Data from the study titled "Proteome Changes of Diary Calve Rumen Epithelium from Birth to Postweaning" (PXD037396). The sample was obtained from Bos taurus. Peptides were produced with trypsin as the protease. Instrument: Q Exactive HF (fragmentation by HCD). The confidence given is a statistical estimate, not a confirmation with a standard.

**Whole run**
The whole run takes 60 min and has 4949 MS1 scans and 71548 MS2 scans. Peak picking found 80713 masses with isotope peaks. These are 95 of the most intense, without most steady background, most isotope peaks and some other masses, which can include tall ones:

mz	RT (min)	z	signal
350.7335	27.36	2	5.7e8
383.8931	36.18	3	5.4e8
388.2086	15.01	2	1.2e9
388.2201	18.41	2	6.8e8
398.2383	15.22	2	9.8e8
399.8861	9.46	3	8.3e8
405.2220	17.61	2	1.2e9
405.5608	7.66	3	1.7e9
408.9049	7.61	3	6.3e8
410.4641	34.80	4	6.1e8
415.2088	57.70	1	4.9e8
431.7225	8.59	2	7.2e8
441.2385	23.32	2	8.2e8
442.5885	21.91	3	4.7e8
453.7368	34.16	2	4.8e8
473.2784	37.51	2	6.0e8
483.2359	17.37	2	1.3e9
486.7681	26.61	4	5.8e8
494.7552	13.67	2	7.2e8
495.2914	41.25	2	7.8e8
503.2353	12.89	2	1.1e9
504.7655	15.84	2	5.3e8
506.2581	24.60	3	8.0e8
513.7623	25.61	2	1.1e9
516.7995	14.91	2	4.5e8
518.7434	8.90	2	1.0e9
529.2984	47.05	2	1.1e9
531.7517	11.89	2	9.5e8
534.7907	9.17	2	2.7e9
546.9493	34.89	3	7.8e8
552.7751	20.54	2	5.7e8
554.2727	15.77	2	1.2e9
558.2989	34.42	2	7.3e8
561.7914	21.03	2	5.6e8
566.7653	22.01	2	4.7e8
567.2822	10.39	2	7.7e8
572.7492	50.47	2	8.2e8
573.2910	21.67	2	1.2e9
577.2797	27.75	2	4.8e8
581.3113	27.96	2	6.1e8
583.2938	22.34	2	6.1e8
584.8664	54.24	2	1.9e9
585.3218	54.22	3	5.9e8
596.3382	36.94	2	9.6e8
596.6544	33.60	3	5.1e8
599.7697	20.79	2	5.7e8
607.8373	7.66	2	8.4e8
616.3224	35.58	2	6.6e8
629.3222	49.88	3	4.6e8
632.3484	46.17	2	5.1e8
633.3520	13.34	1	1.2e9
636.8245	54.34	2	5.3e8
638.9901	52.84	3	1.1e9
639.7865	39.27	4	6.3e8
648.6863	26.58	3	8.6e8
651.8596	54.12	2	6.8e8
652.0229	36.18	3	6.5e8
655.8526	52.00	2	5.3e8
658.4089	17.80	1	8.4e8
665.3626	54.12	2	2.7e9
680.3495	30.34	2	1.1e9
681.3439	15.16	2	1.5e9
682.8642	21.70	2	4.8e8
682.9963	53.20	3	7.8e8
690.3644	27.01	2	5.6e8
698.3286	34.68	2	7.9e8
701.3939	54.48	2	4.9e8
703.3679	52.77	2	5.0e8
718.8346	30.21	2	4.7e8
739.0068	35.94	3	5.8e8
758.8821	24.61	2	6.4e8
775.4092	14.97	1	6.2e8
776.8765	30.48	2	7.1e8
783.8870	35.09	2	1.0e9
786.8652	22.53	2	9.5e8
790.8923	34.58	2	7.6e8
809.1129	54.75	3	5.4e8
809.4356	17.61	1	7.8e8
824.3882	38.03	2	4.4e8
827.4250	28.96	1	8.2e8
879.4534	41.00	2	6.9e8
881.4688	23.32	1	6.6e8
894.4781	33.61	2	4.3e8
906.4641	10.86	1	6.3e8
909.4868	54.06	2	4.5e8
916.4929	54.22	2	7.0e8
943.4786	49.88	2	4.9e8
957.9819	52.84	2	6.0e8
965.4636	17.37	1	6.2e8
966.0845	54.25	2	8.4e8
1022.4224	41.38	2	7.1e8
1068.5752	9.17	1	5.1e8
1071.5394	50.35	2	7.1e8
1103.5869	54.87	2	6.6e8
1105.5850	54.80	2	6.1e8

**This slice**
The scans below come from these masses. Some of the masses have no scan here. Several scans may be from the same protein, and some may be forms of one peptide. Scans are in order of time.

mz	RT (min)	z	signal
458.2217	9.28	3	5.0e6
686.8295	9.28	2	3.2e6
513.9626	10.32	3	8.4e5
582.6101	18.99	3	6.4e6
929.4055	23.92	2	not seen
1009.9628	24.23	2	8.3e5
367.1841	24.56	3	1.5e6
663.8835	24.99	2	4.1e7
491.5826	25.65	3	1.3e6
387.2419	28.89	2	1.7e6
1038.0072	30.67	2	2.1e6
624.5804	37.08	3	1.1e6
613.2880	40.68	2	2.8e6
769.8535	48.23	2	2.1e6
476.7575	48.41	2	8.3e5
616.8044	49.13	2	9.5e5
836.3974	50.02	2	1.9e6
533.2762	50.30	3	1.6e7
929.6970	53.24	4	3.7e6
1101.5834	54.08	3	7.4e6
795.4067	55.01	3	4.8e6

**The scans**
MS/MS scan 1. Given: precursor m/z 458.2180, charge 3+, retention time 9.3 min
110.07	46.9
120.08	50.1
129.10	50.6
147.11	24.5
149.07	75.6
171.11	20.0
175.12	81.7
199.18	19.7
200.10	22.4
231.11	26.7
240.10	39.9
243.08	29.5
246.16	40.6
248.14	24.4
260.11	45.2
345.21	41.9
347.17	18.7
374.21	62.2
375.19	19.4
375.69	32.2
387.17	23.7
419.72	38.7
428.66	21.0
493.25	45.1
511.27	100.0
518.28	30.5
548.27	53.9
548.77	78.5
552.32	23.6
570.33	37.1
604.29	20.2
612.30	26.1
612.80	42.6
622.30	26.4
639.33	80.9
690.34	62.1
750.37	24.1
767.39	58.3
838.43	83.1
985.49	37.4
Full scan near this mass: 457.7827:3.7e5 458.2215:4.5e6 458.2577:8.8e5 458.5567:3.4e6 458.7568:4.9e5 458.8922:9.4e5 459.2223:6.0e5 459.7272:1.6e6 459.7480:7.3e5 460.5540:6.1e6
Fragment matches:
110.07 → immonium H
120.08 → immonium F
175.12 → y1
200.10 → int(AQ)
243.08 → b2-NH3
246.16 → y2
260.11 → b2
347.17 → int(QFA)
374.21 → y3
375.69 → y6-NH3++
419.72 → y7++
493.25 → y8++
511.27 → y4
548.77 → y9-NH3++
612.80 → y10-NH3++
622.30 → y5-NH3
639.33 → y5
750.37 → y6-NH3
767.39 → y6
838.43 → y7
985.49 → y8
Call: MQQFAQQHQAR (90%)
Protein: NADH dehydrogenase [ubiquinone] flavoprotein 1, mitochondrial (NDUFV1, P25708)

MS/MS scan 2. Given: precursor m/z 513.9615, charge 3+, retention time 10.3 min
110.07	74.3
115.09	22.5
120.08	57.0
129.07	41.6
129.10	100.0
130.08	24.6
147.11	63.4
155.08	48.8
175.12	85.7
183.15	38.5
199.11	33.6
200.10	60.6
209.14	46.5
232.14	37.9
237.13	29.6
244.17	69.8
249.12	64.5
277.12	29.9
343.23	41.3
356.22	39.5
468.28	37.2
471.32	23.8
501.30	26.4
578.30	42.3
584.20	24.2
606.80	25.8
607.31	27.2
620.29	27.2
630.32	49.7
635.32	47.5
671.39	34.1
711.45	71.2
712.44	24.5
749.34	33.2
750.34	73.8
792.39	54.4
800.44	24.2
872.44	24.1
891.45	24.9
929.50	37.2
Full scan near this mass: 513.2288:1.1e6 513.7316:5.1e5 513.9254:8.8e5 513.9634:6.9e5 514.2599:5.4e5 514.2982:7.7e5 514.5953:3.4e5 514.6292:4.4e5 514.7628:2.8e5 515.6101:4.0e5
Fragment matches:
129.10 → y1-H2O
130.08 → y1-NH3
147.11 → y1
244.17 → y2
356.22 → y6++
711.45 → y6
Call: KVVSQESAPIKEPK (90%)
Protein: SH3 domain containing 21 (SH3D21, F1MWB6)

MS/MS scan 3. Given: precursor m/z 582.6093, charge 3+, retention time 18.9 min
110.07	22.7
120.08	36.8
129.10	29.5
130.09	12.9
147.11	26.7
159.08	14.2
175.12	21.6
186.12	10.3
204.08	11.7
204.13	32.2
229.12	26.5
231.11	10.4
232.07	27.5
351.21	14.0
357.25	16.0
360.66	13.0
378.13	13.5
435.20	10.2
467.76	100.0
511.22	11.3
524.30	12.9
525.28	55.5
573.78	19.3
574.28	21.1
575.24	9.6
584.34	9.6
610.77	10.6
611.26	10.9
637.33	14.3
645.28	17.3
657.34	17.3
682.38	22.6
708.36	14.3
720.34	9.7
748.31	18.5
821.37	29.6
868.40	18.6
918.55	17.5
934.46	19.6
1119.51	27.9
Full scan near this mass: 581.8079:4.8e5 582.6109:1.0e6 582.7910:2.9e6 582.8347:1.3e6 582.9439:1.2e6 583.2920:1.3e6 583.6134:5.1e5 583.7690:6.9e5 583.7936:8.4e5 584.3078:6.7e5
Fragment matches:
110.07 → immonium H
120.08 → immonium F
129.10 → y1-H2O
130.09 → y1-NH3
147.11 → y1
186.12 → y2-H2O
204.13 → y2
351.21 → y3
511.22 → b8-NH3++
575.24 → b10-NH3++
610.77 → b11-NH3++
611.26 → b5-NH3
637.33 → y7
708.36 → y8
748.31 → b6-NH3
868.40 → y9
Call: QFNHTHIC(cam)AGASAFGK (90%)
Protein: Electron transfer flavoprotein subunit alpha, mitochondrial (ETFA, Q2KJE4)

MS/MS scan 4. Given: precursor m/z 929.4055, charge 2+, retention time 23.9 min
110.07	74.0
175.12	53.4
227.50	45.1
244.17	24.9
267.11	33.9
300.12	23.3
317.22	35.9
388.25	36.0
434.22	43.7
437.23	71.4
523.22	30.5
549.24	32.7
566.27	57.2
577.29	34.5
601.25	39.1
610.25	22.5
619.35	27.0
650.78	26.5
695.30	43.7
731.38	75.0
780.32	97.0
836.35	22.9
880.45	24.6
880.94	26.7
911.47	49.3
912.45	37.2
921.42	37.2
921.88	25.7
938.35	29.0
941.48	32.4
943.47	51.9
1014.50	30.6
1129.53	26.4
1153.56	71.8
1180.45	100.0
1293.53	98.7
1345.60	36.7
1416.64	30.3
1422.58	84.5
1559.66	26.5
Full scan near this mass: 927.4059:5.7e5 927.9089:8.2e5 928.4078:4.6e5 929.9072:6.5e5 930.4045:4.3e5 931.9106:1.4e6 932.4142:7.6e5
Fragment matches:
175.12 → y1
731.38 → y6
943.47 → y8
1014.50 → y9
1129.53 → y10
1345.60 → y12
1416.64 → y13
Call: APSDAASEDAPDPVC(cam)TVR (90%)
Protein: Ubiquitin like modifier activating enzyme 7 (UBA7, F6Q4D3)

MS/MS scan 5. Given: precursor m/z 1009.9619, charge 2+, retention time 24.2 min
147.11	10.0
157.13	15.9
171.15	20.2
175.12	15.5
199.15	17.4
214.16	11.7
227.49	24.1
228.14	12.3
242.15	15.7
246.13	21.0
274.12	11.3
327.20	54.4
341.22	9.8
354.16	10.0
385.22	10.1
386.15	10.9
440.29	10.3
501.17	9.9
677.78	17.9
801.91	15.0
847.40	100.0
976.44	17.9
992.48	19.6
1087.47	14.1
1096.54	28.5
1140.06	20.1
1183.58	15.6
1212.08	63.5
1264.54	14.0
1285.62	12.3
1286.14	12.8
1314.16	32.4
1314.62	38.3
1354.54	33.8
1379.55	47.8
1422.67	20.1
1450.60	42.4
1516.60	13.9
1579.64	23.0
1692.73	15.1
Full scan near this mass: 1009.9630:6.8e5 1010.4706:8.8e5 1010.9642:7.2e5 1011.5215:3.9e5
Fragment matches:
147.11 → y1
171.15 → a2
199.15 → b2
214.16 → int(QL-CO)
228.14 → int(VQ)
242.15 → int(QL)
327.20 → b3
341.22 → int(VQL)
386.15 → int(PC(cam)Q)
440.29 → b4
847.40 → y7
976.44 → y8
1087.47 → y9-NH3
1264.54 → y10
1379.55 → y11
1450.60 → y12
1579.64 → y13
1692.73 → y14
Call: VVQLEAN(deam)C(cam)QEPC(cam)QDTVK (98%)
Protein: Fibrinogen gamma-B chain (FGG, P12799)

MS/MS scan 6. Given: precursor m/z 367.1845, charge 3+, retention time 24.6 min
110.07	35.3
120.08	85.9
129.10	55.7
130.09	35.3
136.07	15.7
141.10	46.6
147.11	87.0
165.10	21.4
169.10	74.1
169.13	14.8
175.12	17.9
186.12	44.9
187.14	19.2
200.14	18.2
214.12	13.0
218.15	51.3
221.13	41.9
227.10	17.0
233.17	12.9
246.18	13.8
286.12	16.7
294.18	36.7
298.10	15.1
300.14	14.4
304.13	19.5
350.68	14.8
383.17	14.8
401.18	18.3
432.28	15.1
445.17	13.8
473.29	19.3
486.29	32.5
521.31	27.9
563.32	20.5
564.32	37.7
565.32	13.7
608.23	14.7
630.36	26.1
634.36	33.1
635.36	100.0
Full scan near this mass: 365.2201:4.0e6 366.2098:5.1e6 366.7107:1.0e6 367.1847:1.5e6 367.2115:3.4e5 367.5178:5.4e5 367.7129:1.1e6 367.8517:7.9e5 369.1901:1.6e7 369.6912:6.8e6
Fragment matches:
110.07 → immonium H
120.08 → immonium F
129.10 → y1-H2O
130.09 → y1-NH3
136.07 → immonium Y
147.11 → y1
246.18 → y2
445.17 → int(FC(cam)H)
608.23 → int(FC(cam)HY)
Call: VFC(cam)HYFVK (90%)
Protein: Large ribosomal subunit protein uL22m (MRPL22, Q3SZX5)

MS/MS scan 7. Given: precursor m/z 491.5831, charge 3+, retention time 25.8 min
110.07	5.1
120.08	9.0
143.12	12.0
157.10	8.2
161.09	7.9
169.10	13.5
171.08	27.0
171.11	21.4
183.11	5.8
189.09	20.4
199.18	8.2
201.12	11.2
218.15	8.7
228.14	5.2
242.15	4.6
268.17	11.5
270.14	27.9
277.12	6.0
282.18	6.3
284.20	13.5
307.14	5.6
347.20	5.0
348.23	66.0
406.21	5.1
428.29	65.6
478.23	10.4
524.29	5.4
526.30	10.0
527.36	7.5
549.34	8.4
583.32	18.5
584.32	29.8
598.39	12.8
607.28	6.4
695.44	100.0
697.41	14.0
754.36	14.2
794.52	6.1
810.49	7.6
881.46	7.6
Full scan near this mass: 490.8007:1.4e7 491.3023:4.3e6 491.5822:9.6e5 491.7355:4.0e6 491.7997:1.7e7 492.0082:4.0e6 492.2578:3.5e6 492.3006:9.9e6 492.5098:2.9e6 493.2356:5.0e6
Fragment matches: -
Call: unidentified

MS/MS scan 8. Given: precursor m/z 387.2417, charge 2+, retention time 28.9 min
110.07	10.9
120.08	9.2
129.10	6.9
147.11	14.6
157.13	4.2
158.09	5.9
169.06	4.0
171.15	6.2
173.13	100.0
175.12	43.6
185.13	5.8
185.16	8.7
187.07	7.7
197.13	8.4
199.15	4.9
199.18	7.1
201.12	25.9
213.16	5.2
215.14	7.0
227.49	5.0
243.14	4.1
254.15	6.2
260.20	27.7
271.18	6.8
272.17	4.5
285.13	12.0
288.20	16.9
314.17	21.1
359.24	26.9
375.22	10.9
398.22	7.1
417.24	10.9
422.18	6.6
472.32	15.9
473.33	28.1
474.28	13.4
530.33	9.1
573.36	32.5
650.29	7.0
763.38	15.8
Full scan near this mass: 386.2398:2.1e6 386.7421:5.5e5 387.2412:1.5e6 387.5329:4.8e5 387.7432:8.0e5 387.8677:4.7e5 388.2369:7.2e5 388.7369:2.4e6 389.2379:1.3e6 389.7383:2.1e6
Fragment matches:
129.10 → y1-H2O
147.11 → y1
173.13 → a2
201.12 → b2
260.20 → y2
314.17 → int(VVD)
375.22 → y3
573.36 → y5
Call: SLVVDLK (99%)
Protein: Alpha-methylacyl-CoA racemase (AMACR, Q148I9)
Likely also present: IFHLEVC(cam)SR (3+), giving y1 175.12, b3 398.22, y3 422.18, y5 650.29, y6 763.38

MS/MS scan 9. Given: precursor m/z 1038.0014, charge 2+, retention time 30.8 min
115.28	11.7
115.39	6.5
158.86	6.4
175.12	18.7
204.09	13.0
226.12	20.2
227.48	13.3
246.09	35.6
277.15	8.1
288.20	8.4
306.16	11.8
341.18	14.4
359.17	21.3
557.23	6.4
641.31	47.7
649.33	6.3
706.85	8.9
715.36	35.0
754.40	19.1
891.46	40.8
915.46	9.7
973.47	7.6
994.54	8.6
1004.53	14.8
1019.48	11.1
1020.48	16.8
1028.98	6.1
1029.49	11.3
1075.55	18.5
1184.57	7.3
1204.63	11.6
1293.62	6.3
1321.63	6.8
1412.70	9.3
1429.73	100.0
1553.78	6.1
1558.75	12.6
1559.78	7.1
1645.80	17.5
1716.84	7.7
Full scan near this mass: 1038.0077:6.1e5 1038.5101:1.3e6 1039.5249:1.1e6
Fragment matches:
175.12 → y1
226.12 → int(PQ)
246.09 → b2
359.17 → b3
641.31 → y6
706.85 → y13-NH3++
715.36 → y13++
754.40 → y7
891.46 → y8
915.46 → y17++
1004.53 → y9
1029.49 → parent-NH3++
1184.57 → b11
1204.63 → y11
1293.62 → a12
1321.63 → b12
1412.70 → y13-NH3
1429.73 → y13
1558.75 → y14
1645.80 → y15
1716.84 → y16
Call: MNLASEPQEALHIGSAHNR (99%)
Protein: PDZ and LIM domain protein 1 (PDLIM1, Q5E9E1)

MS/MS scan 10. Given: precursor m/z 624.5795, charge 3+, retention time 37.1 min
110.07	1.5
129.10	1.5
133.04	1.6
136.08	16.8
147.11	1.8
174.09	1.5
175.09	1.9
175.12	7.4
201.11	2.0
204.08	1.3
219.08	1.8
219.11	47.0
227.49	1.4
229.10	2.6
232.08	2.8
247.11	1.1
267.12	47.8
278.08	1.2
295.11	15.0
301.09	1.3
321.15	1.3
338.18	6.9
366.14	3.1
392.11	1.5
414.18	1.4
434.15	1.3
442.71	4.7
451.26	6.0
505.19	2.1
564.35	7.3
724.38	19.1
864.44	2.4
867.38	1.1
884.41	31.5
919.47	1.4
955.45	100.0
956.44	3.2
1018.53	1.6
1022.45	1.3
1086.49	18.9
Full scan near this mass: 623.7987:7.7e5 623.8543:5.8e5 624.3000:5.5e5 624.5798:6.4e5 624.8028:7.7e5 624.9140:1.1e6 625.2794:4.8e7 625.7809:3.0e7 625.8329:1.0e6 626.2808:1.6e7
Fragment matches: -
Call: unknown
Seems to contain ions of: YMAC(cam)C(cam)LLYR (2+), giving y1 175.12, b2 295.11, y2 338.18, y3 451.26, y4 564.35, y5 724.38, y6 884.41, y7 955.45, y8 1086.49

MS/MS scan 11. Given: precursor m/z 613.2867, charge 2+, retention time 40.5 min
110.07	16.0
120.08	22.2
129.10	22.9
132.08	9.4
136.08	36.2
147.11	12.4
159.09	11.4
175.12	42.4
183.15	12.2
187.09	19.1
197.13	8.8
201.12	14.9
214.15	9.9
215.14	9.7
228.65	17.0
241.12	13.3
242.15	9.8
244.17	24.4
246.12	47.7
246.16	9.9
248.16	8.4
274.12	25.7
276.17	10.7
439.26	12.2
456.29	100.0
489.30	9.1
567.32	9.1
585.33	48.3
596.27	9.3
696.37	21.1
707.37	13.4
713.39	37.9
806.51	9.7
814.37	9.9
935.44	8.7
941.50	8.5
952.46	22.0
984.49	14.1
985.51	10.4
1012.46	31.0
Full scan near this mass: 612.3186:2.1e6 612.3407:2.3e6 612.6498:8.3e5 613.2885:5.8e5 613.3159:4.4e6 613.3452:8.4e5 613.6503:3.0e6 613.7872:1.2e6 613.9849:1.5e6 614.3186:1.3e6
Fragment matches:
129.10 → y1-H2O
147.11 → y1
159.09 → immonium W
246.12 → a2
248.16 → y2
274.12 → b2
489.30 → y4
707.37 → y6
935.44 → y8-NH3
952.46 → y8
Call: SWNMSMLQTK (99%)
Protein: Delta(3,5)-Delta(2,4)-dienoyl-CoA isomerase, mitochondrial (ECH1, A0A3Q1LZE5)

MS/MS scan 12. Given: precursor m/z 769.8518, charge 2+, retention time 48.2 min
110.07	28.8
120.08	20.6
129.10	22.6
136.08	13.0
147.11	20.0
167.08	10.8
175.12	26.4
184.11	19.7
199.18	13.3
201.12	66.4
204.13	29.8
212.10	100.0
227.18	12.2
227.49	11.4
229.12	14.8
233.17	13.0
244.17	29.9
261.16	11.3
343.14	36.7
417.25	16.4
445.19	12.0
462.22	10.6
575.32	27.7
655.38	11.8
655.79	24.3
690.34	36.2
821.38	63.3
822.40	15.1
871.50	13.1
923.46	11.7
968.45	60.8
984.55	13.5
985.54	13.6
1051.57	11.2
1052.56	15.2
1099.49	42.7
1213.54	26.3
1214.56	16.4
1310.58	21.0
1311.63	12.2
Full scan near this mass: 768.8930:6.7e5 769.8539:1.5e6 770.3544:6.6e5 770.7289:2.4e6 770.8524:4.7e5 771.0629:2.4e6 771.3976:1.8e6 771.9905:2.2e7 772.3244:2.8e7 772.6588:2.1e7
Fragment matches:
120.08 → immonium F
129.10 → y1-H2O
147.11 → y1
184.11 → int(PN-CO)
201.12 → a2
204.13 → y2
212.10 → int(PN)
229.12 → b2
343.14 → int(PNM)
417.25 → y5
575.32 → y7
655.79 → y13++
690.34 → y8
821.38 → y9
968.45 → y10
1099.49 → y11
1213.54 → y12
1310.58 → y13
Call: DIPNMFMDSAGGVGK (99%)
Protein: Erlin-2 (ERLIN2, Q1RMU4)

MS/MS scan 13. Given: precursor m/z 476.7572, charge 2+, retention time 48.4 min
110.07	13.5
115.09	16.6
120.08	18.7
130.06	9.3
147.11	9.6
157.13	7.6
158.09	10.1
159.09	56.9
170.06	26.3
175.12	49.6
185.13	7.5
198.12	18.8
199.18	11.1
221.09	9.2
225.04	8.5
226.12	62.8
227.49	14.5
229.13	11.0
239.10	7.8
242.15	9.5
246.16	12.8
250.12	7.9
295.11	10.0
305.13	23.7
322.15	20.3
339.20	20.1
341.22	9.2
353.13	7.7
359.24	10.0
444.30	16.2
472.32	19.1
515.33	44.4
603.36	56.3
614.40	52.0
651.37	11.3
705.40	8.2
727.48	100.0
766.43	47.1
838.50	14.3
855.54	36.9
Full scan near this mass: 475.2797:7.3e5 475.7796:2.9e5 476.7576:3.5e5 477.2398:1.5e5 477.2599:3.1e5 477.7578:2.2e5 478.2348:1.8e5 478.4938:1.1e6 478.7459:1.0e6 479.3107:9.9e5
Fragment matches:
158.09 → y1-NH3
159.09 → immonium W
175.12 → y1
229.13 → y2-NH3
246.16 → y2
322.15 → a2
359.24 → y3
472.32 → y4
603.36 → y5
766.43 → y6
Call: WYMLLAR (99%)
Protein: SC4MOL protein (MSMO1, A6H7G3)

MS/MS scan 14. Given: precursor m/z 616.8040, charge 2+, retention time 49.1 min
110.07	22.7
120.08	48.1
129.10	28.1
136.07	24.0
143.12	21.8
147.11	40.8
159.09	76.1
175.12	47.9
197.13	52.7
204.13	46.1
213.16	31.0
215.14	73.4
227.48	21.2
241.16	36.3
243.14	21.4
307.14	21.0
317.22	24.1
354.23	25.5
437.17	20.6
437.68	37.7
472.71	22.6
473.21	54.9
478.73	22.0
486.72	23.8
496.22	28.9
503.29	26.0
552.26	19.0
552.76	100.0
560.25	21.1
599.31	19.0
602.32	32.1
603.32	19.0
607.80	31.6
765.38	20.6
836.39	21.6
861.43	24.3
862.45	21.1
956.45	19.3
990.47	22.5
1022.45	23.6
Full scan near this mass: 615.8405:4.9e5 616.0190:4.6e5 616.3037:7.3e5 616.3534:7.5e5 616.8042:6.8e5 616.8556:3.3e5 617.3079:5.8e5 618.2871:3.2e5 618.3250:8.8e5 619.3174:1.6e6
Fragment matches:
129.10 → y1-H2O
147.11 → y1
159.09 → immonium W
204.13 → y2
215.14 → a2
243.14 → b2
317.22 → y3
503.29 → y4
607.80 → parent-H2O++
861.43 → y7
990.47 → y8
Call: EIEDGWWLGK (99%)
Protein: SH3 domain containing 21 (SH3D21, F1MWB6)

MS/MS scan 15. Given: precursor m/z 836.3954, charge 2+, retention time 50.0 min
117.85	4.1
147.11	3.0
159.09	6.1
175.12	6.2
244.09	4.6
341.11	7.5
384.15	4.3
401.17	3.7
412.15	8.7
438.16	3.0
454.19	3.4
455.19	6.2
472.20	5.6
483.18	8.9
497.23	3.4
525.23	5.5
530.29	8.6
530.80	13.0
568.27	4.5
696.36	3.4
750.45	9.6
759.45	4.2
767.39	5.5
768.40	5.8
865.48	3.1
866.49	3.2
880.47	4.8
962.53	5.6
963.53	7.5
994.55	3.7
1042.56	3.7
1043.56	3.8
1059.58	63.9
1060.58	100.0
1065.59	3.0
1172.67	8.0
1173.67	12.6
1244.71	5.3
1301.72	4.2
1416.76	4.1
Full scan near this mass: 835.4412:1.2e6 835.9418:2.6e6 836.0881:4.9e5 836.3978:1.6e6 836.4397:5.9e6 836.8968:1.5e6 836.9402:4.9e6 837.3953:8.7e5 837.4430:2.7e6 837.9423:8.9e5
Fragment matches:
147.11 → y1
159.09 → immonium W
696.36 → y6
767.39 → y7
880.47 → y8
Call: WTC(cam)C(cam)ALLAGSEYLK (90%)
Protein: Eukaryotic translation initiation factor 3 subunit D (EIF3D, Q3T122)

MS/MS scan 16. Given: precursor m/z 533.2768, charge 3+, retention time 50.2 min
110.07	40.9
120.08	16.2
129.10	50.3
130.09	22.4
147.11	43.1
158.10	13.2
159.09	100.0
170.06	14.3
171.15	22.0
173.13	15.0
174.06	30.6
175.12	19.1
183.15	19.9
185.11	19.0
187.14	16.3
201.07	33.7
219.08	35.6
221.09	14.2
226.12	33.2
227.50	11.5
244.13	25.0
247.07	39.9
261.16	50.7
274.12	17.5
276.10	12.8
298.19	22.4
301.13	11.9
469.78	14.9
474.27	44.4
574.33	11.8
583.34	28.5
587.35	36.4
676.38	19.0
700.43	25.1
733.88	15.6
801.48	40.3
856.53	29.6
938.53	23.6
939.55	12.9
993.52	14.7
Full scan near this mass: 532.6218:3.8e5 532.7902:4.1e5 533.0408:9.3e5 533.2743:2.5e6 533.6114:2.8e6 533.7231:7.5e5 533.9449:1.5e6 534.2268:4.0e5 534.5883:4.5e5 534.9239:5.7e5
Fragment matches:
110.07 → immonium H
129.10 → y1-H2O
130.09 → y1-NH3
147.11 → y1
159.09 → immonium W
219.08 → a2
244.13 → y2-NH3
247.07 → b2
261.16 → y2
301.13 → int(WGG)
469.78 → y9++
474.27 → y5
574.33 → y12-H2O++
583.34 → y12++
587.35 → y6
676.38 → y13++
700.43 → y7
733.88 → y14++
801.48 → y8
938.53 → y9
Call: MDWGGLHTILGGVNK (99%)
Protein: Gap junction beta-2 protein (GJB2, A2VE67)

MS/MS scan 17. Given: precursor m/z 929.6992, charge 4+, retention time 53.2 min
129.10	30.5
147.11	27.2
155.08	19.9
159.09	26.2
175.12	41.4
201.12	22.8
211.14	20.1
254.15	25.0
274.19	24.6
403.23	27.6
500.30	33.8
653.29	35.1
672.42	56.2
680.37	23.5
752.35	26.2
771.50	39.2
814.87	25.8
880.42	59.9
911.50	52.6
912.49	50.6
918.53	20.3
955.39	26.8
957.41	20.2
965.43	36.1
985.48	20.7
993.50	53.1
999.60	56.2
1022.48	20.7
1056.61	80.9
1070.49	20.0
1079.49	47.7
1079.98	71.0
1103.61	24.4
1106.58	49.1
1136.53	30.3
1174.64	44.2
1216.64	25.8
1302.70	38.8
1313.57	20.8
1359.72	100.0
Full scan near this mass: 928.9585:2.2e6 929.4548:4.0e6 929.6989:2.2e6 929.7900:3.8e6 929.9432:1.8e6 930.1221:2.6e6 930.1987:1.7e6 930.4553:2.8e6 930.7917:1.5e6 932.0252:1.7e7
Fragment matches:
129.10 → y1-H2O
147.11 → y1
159.09 → immonium W
500.30 → y9++
672.42 → y6
771.50 → y7
965.43 → b16++
999.60 → y9
1056.61 → y10
1070.49 → b18-H2O++
1079.49 → b18++
1216.64 → y11
Call: WDPDKTGDKPHMQTYEIDLNNC(cam)GPMVLDALIK via the M+1 peak (80%)
Protein: Succinate dehydrogenase [ubiquinone] iron-sulfur subunit, mitochondrial (SDHB, Q3T189), if the peptide is right

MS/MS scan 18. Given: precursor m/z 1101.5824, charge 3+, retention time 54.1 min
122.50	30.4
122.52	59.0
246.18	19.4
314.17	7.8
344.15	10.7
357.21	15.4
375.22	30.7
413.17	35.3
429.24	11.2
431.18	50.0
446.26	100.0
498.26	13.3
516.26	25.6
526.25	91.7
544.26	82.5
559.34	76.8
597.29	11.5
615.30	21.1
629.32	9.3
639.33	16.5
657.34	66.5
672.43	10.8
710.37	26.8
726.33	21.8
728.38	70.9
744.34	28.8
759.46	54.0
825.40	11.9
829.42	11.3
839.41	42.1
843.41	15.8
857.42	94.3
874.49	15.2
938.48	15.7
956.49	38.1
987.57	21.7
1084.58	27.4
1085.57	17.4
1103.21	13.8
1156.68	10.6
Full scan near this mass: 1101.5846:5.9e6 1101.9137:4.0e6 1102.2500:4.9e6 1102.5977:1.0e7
Fragment matches: -
Call: no peptide assigned

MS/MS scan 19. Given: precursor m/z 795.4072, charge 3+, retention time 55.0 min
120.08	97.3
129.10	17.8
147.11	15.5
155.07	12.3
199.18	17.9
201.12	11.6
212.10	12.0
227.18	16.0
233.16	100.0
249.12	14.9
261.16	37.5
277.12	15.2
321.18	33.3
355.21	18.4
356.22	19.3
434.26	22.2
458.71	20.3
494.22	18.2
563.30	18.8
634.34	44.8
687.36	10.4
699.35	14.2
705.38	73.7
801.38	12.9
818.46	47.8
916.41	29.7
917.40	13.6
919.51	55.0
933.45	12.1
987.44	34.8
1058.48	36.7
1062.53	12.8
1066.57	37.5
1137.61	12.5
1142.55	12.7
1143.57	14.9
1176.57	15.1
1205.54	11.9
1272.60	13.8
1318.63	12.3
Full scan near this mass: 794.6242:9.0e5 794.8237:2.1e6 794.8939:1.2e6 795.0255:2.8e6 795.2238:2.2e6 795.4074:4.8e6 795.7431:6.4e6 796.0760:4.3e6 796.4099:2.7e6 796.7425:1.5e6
Fragment matches:
120.08 → immonium F
129.10 → y1-H2O
147.11 → y1
201.12 → int(IS)
233.16 → a2
249.12 → int(FT)
261.16 → b2
321.18 → y3
434.26 → y4
563.30 → y5
634.34 → y6
687.36 → y7-H2O
705.38 → y7
818.46 → y8
919.51 → y9
1062.53 → y20++
1066.57 → y10
1137.61 → y11
1176.57 → b10
1318.63 → b12
Call: LFPDKESMLDAAFTLAAEISSK (99%)
Protein: Delta(3,5)-Delta(2,4)-dienoyl-CoA isomerase, mitochondrial (ECH1, A0A3Q1LZE5)

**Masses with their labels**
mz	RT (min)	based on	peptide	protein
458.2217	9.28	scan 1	MQQFAQQHQAR	NDUFV1
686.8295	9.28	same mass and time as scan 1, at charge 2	MQQFAQQHQAR	NDUFV1
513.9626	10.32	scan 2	KVVSQESAPIKEPK	SH3D21
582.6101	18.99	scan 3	QFNHTHIC(cam)AGASAFGK	ETFA
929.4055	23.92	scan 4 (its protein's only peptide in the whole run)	APSDAASEDAPDPVC(cam)TVR	UBA7 (rests on one peptide)
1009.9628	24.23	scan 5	VVQLEAN(deam)C(cam)QEPC(cam)QDTVK	FGG
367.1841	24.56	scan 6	VFC(cam)HYFVK	MRPL22
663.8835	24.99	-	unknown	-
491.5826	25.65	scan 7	unknown	-
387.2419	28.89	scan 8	SLVVDLK	AMACR
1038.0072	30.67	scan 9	MNLASEPQEALHIGSAHNR	PDLIM1
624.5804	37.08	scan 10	unknown	-
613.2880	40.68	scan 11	SWNMSMLQTK	ECH1
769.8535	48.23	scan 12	DIPNMFMDSAGGVGK	ERLIN2
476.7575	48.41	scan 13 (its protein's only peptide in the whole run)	WYMLLAR	MSMO1 (rests on one peptide)
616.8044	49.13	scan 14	EIEDGWWLGK	SH3D21
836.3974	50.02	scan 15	WTC(cam)C(cam)ALLAGSEYLK	EIF3D
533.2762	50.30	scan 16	MDWGGLHTILGGVNK	GJB2
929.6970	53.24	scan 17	WDPDKTGDKPHMQTYEIDLNNC(cam)GPMVLDALIK via the M+1 peak (uncertain)	SDHB, if the peptide is right
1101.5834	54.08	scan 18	unknown	-
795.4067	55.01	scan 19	LFPDKESMLDAAFTLAAEISSK	ECH1

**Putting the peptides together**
- Scans 2 and 14: 2 peptides of SH3 domain containing 21 (SH3D21, F1MWB6). These scans cover residues 116-125 and 251-264 of its 676 residues.
- Scans 11 and 19: 2 peptides of Delta(3,5)-Delta(2,4)-dienoyl-CoA isomerase, mitochondrial (ECH1, A0A3Q1LZE5). These scans cover residues 310-331 and 360-369 of its 392 residues.